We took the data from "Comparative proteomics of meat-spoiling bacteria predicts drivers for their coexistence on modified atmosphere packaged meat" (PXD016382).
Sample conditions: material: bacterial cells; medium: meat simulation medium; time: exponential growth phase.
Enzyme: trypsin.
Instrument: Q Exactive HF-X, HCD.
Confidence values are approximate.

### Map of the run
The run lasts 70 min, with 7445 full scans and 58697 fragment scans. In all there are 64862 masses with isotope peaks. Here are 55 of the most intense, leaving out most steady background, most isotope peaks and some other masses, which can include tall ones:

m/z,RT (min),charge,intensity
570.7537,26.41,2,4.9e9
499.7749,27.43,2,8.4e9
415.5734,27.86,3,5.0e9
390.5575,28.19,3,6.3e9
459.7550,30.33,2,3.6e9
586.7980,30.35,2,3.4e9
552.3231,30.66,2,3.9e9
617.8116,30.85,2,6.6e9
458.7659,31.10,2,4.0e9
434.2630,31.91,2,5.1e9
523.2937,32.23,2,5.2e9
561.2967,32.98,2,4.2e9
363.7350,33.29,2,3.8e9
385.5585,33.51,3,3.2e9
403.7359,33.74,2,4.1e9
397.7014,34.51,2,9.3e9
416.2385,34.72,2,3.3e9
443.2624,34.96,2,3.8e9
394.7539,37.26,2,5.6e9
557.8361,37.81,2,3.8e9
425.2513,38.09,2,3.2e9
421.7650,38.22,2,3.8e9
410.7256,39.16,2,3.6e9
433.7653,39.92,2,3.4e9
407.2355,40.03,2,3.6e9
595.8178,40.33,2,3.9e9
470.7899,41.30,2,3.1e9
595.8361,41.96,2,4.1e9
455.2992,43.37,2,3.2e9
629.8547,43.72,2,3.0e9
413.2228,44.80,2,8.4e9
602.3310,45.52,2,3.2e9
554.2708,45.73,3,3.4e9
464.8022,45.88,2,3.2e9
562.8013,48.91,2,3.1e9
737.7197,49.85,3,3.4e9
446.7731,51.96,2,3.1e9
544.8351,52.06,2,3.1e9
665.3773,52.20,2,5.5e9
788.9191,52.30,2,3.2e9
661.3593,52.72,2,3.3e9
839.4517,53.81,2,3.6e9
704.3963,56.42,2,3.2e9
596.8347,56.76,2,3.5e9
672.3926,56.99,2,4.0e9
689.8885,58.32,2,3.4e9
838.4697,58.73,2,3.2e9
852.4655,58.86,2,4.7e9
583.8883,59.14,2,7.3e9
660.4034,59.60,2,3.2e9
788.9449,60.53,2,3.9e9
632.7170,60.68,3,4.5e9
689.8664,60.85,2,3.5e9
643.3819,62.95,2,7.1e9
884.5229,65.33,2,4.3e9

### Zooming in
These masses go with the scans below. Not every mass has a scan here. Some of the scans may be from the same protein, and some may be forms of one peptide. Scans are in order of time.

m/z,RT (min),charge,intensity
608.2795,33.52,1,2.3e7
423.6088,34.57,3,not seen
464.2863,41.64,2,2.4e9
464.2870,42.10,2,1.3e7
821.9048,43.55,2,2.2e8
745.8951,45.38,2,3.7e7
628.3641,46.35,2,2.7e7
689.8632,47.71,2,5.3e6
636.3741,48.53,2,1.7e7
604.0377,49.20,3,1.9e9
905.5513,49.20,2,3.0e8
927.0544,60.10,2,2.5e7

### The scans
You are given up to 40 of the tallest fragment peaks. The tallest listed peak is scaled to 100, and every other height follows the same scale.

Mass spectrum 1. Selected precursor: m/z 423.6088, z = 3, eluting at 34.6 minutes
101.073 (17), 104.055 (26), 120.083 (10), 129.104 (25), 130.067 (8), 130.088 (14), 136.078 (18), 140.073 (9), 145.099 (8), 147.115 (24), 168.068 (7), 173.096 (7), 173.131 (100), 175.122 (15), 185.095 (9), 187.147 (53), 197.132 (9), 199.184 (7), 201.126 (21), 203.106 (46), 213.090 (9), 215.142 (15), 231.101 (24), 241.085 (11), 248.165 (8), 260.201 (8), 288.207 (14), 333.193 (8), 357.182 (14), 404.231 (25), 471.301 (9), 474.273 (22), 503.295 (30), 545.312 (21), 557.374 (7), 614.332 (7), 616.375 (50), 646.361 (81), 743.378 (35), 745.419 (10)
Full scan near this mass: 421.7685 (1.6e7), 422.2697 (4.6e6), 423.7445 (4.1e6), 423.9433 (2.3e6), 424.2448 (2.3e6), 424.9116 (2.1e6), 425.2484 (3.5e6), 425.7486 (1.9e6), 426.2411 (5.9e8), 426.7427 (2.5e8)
Peak assignments:
  147.115 y1 +K
  248.165 y2 +T
  557.374 y5 +PVI
  471.301 y9²⁺
  215.142 b2 +TL
  129.104 y1-H2O
  130.088 y1-NH3
  197.132 b2-H2O
  187.147 a2
  101.073 imm. Q
Interpretation: TLIAGQKPVITK
Confidence: highly likely, 90%
Protein: Large ribosomal subunit protein uL5 (rplE, A0A1D2KUG4)

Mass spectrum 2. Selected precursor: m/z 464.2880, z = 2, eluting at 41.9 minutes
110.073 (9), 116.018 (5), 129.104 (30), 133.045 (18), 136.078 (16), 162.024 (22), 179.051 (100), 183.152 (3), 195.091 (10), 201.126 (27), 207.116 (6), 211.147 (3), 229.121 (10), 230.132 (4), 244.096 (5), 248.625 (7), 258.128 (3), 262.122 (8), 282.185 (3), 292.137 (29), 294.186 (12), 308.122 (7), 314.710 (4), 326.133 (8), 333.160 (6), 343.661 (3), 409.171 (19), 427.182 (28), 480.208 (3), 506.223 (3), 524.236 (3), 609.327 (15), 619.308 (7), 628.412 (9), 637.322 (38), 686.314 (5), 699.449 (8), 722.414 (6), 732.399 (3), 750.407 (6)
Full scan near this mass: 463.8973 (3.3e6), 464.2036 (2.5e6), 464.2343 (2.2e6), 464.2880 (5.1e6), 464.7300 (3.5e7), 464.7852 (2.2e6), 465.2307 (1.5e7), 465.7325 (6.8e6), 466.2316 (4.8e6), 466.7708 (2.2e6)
Peak assignments: none made
Interpretation: unidentified

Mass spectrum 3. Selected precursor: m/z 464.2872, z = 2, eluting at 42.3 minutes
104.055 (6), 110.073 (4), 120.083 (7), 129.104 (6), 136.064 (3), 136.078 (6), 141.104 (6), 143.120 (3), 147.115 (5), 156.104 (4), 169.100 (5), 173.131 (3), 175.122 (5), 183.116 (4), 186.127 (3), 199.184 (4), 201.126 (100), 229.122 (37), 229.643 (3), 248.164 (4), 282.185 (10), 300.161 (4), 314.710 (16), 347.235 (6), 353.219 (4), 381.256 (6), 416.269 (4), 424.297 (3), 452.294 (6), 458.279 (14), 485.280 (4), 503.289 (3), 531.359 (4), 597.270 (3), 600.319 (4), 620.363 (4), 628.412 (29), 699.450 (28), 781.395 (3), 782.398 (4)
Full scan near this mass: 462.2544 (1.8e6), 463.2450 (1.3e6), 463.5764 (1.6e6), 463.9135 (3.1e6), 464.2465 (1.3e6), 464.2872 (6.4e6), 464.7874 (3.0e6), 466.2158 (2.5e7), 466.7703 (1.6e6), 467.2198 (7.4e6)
Peak assignments:
  147.115 y1 +K
  248.164 y2 +T
  347.235 y3 +V
  531.359 y5 +AL
  628.412 y6 +P
  314.710 y6²⁺
  699.450 y7 +A
  229.122 b2 +DI
  300.161 b3 +A
  129.104 y1-H2O
  201.126 a2
  141.104 AP-CO internal
  169.100 AP internal
  282.185 IAP internal
  381.256 PALV internal
Interpretation: DIAPALVTK
Confidence: highly likely, 90%
Protein: Large ribosomal subunit protein uL5 (rplE, A0A1D2KUG4)

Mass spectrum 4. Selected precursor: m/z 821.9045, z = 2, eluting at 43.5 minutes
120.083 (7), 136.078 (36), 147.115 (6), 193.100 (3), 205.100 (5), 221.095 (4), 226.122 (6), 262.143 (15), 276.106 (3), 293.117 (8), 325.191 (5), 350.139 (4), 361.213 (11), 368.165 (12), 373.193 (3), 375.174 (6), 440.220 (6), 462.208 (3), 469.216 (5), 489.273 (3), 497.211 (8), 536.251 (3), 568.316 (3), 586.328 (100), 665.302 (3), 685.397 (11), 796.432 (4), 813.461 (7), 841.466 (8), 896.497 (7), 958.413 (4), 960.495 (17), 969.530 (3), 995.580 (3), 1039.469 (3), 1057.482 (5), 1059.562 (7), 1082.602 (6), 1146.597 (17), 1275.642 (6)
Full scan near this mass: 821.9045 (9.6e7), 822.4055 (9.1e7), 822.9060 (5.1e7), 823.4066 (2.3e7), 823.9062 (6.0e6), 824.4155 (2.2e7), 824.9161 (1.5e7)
Peak assignments:
  147.115 y1 +K
  262.143 y2 +D
  361.213 y3 +V
  489.273 y4 +Q
  586.328 y5 +P
  685.397 y6 +V
  813.461 y7 +Q
  960.495 y8 +M(+15.99)
  1059.562 y9 +V
  1146.597 y10 +S
  1275.642 y11 +E
  205.100 b2 +FG
  368.165 b3 +Y
  497.211 b4 +E
  958.413 b8
  1057.482 b9 +V
  568.316 y5-H2O
  796.432 y7-NH3
  896.497 y8-CH4SO
  1082.602 y10-CH4SO
  665.302 b6-H2O
  1039.469 b9-H2O
  469.216 a4
  193.100 GY-CO internal
  221.095 GY internal
  226.122 PQ internal
  276.106 M(+15.99)Q internal
  293.117 YE internal
  325.191 QVP internal
  350.139 GYE internal
  375.174 VM(+15.99)Q internal
  440.220 PQVD internal
  462.208 SVM(+15.99)Q internal
  120.083 imm. F
  136.078 imm. Y
Interpretation: FGYESVM(+15.99)QVPQVDK
Confidence: almost certain, 99%
Protein: Large ribosomal subunit protein uL5 (rplE, A0A1D2KUG4)

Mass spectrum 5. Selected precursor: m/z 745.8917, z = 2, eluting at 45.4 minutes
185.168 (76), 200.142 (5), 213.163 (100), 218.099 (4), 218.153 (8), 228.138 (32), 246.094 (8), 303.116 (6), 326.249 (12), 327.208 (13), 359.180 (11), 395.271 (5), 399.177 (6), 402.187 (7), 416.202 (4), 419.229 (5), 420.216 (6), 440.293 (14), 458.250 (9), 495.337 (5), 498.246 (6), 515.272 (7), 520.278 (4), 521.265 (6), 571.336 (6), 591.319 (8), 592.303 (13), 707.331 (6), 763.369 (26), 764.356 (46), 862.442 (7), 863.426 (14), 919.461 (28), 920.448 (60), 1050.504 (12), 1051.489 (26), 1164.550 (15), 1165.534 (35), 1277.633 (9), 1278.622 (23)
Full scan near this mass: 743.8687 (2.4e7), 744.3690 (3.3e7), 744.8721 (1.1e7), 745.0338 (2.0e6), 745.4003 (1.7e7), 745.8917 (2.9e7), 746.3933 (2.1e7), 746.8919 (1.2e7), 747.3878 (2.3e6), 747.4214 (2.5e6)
Peak assignments:
  218.153 y2 +AK
  420.216 y4 +SN(+0.98)
  521.265 y5 +T
  592.303 y6 +A
  707.331 y7 +D
  764.356 y8 +G
  863.426 y9 +V
  920.448 y10 +G
  1051.489 y11 +M
  1165.534 y12 +N
  1278.622 y13 +I
  213.163 b2 +IV
  326.249 b3 +I
  440.293 b4 +N
  571.336 b5 +M
  200.142 y2-H2O
  185.168 a2
  218.099 NM-CO internal
  228.138 IN internal
  246.094 NM internal
  303.116 NMG internal
  327.208 VIN internal
  359.180 INM internal
  402.187 NMGV internal
  416.202 INMG internal
  458.250 VINM internal
Interpretation: IVINMGVGDATSN(+0.98)AK
Confidence: highly likely, 95%
Protein: Large ribosomal subunit protein uL5 (rplE, A0A1D2KUG4)

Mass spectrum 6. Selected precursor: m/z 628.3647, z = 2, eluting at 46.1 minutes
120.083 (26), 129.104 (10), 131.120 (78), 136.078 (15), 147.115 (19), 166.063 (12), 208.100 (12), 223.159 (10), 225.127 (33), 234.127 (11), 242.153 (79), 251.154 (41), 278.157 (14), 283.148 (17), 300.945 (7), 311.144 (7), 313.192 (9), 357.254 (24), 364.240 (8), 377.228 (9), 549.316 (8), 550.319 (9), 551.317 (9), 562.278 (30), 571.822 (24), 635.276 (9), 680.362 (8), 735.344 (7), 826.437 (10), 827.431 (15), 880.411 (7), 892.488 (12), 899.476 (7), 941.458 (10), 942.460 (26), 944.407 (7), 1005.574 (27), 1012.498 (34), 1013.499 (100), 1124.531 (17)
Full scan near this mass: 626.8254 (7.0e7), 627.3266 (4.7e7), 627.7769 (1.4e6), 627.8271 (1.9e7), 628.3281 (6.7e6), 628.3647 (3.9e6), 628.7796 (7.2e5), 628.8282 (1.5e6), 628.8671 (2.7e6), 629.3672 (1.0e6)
Peak assignments:
  147.115 y1 +K
  357.254 y3 +PI
  892.488 y8
  1005.574 y9 +L
  571.822 y10²⁺ +H
  251.154 b2 +LH
  364.240 b3 +L
  899.476 b8
  129.104 y1-H2O
  223.159 a2
  136.078 imm. Y
Interpretation: LHLDSIGYPIK
Confidence: almost certain, 99%
Protein: RNA pseudouridylate synthase (BTBSAS_90089, A0A1D2LPP1)

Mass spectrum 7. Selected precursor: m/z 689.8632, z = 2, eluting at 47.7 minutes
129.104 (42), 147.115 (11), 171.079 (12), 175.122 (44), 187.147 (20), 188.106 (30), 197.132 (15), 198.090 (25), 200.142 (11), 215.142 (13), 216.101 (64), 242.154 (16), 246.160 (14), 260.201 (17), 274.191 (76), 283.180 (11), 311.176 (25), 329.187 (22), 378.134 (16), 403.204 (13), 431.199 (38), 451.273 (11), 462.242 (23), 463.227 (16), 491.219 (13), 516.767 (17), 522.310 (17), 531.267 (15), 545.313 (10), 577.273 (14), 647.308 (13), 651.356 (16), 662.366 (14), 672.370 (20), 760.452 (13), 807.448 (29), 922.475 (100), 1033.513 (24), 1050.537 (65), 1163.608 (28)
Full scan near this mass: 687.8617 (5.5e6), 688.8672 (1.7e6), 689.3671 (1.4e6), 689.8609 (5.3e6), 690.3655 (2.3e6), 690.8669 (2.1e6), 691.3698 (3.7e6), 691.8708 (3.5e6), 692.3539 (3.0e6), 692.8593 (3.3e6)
Peak assignments:
  175.122 y1 +R
  451.273 y3 +YL
  522.310 y4 +A
  651.356 y5 +E
  807.448 y7 +GV
  922.475 y8 +N(+0.98)
  1050.537 y9 +Q
  216.101 b2 +NT
  329.187 b3 +L
  1033.513 y9-NH3
  516.767 y9-H2O²⁺
  198.090 b2-H2O
  311.176 b3-H2O
  188.106 a2
  187.147 TL-CO internal
  197.132 TL-H2O internal
  215.142 TL internal
  242.154 LQ internal
  463.227 VEAY internal
Interpretation: NTLQN(+0.98)GVEAYLR
Confidence: almost certain, 99%
Protein: RNA pseudouridylate synthase (BTBSAS_90089, A0A1D2LPP1)

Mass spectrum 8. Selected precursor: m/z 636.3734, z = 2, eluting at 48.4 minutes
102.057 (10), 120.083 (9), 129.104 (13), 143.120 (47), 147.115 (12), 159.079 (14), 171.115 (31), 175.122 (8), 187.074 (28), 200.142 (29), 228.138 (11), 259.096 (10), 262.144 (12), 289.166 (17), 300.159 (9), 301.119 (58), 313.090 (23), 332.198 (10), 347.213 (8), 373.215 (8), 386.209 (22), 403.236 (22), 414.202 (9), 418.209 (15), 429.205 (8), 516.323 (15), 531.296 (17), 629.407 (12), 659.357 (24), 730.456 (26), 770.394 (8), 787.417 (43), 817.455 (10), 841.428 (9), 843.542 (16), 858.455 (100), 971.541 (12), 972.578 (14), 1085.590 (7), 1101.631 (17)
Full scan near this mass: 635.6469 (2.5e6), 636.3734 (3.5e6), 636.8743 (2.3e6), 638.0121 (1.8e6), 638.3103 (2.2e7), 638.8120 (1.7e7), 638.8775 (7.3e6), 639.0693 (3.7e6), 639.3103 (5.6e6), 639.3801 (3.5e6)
Peak assignments:
  147.115 y1 +K
  332.198 y3 +GQ
  403.236 y4 +A
  516.323 y5 +I
  629.407 y6 +L
  730.456 y7 +T
  843.542 y8 +L
  972.578 y9 +E
  1101.631 y10 +E
  171.115 b2 +AV
  300.159 b3 +E
  429.205 b4 +E
  129.104 y1-H2O
  386.209 y4-NH3
  143.120 a2
  102.057 imm. E
Interpretation: AVEELTLIAGQK
Confidence: almost certain, 99%
Protein: Large ribosomal subunit protein uL5 (rplE, A0A1D2KUG4)

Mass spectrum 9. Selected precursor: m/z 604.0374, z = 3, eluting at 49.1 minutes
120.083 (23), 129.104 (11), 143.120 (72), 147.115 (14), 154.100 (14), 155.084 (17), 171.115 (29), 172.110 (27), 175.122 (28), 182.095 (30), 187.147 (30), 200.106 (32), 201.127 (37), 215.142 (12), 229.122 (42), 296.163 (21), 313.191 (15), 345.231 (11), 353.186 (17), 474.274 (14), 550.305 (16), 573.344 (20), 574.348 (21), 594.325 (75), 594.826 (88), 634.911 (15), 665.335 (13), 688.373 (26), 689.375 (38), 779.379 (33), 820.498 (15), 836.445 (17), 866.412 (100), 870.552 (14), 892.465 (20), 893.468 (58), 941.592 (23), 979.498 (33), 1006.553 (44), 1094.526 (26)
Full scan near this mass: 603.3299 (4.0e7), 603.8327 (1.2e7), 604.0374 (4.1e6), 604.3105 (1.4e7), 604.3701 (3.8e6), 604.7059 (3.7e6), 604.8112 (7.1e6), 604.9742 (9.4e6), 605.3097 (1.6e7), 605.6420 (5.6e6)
Compared with scan 8, this peptide measures about 538.36 Da heavier. Recurring here: scan 8's b2 and y1. Shifted by that mass: scan 8's y3 to 870.552 (y8 here), y4 to 941.592 (y9 here).
Peak assignments:
  147.115 y1 +K
  870.552 y8
  941.592 y9 +A
  634.911 y12²⁺ +TLI
  820.498 y15²⁺ +EEL
  171.115 b2 +AV
  129.104 y1-H2O
  143.120 a2
Interpretation: AVEELTLIAGQKPVITK
Confidence: highly likely, 90%
Protein: Large ribosomal subunit protein uL5 (rplE, A0A1D2KUG4)
Another precursor seems to contribute: QALGFDVEAVR, charge 2, m/z 602.83; its peaks: y1 175.122, b2 200.106, b3 313.191, y3 345.231, y4 474.274, y5 573.344, y6 688.373, y8 892.465

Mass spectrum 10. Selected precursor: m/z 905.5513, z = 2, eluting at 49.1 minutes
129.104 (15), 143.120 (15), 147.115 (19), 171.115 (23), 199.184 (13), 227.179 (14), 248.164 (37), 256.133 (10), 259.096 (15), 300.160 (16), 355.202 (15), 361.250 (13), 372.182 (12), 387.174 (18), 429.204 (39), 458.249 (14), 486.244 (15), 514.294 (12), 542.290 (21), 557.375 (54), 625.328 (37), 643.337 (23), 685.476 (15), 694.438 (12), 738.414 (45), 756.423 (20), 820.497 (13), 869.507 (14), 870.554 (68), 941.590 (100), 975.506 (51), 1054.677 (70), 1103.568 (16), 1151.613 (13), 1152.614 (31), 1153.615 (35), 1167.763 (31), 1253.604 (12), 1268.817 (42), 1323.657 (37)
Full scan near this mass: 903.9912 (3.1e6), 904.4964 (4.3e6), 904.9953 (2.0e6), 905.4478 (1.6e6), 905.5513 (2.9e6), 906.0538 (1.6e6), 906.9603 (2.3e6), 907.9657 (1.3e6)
Same neutral mass as scan 9, at another charge and at about the same time. The peaks in common include that scan's b2, y1, y8, y9 and y15²⁺.
Peak assignments:
  147.115 y1 +K
  248.164 y2 +T
  361.250 y3 +I
  557.375 y5 +PV
  685.476 y6 +K
  870.554 y8 +GQ
  941.590 y9 +A
  1054.677 y10 +I
  1167.763 y11 +L
  1268.817 y12 +T
  820.497 y15²⁺ +EEL
  171.115 b2 +AV
  300.160 b3 +E
  429.204 b4 +E
  542.290 b5 +L
  643.337 b6 +T
  756.423 b7 +L
  869.507 b8 +I
  129.104 y1-H2O
  625.328 b6-H2O
  738.414 b7-H2O
  143.120 a2
  514.294 a5
  199.184 LI-CO internal
  227.179 LI internal
  259.096 EE internal
  372.182 EEL internal
Interpretation: AVEELTLIAGQKPVITK
Confidence: almost certain, 99%
Protein: Large ribosomal subunit protein uL5 (rplE, A0A1D2KUG4)
Another precursor seems to contribute: MPSAVGYQPTLATEMGR, charge 2, m/z 904.95; its peaks: b4 387.174, b5 486.244, y9 975.506, y10 1103.568, y12 1323.657

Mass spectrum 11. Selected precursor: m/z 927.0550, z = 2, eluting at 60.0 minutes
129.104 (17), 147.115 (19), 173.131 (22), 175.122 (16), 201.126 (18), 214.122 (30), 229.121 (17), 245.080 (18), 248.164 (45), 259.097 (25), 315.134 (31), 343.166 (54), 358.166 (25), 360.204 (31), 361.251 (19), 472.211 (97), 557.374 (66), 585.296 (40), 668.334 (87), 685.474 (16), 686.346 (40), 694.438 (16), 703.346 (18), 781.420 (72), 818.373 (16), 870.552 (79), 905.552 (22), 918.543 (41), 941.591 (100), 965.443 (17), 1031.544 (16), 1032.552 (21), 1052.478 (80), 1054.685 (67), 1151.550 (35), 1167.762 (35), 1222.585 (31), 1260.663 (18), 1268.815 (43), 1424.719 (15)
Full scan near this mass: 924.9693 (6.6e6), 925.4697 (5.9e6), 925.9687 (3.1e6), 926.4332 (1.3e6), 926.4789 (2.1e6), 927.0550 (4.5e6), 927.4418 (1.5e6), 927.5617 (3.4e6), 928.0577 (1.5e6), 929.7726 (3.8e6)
Against scan 9, this peptide measures about 43.01 Da heavier. Shared peaks include scan 9's y1, y8 and y9. Shifted by that mass: scan 9's b2 to 214.122.
Peak assignments:
  147.115 y1 +K
  248.164 y2 +T
  361.251 y3 +I
  557.374 y5 +PV
  685.474 y6 +K
  870.552 y8 +GQ
  941.591 y9 +A
  1054.685 y10 +I
  1167.762 y11 +L
  1268.815 y12 +T
  214.122 b2 +(+43.01)-AV
  343.166 b3 +E
  472.211 b4 +E
  585.296 b5 +L
  686.346 b6 +T
  129.104 y1-H2O
  668.334 b6-H2O
  781.420 b7-H2O
  918.543 parent-NH3²⁺
  201.126 VE-CO internal
  229.121 VE internal
  259.097 EE internal
  358.166 VEE internal
Interpretation: (+43.01)-AVEELTLIAGQKPVITK
Confidence: highly likely, 90%
Protein: Large ribosomal subunit protein uL5 (rplE, A0A1D2KUG4)

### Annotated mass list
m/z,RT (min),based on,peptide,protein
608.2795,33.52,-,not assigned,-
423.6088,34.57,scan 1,TLIAGQKPVITK,rplE
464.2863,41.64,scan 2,not assigned,-
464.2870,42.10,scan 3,DIAPALVTK,rplE
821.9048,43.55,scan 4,FGYESVM(+15.99)QVPQVDK,rplE
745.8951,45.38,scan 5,IVINMGVGDATSN(+0.98)AK,rplE
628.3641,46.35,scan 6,LHLDSIGYPIK,RNA pseudouridylate synthase (A0A1D2LPP1)
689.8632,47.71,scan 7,NTLQN(+0.98)GVEAYLR,RNA pseudouridylate synthase (A0A1D2LPP1)
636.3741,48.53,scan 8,AVEELTLIAGQK,rplE
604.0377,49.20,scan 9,AVEELTLIAGQKPVITK,rplE
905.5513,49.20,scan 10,AVEELTLIAGQKPVITK,rplE
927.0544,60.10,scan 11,(+43.01)-AVEELTLIAGQKPVITK,rplE

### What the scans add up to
- Scans 1, 3, 4, 5, 8, 9, 10 and 11: 6 peptides of Large ribosomal subunit protein uL5 (rplE, A0A1D2KUG4). These scans cover residues 11-48 and 53-69 of its 179 residues.
- Scans 6 and 7: 2 peptides of RNA pseudouridylate synthase (BTBSAS_90089, A0A1D2LPP1). These scans cover residues 111-122 and 235-245 of its 284 residues.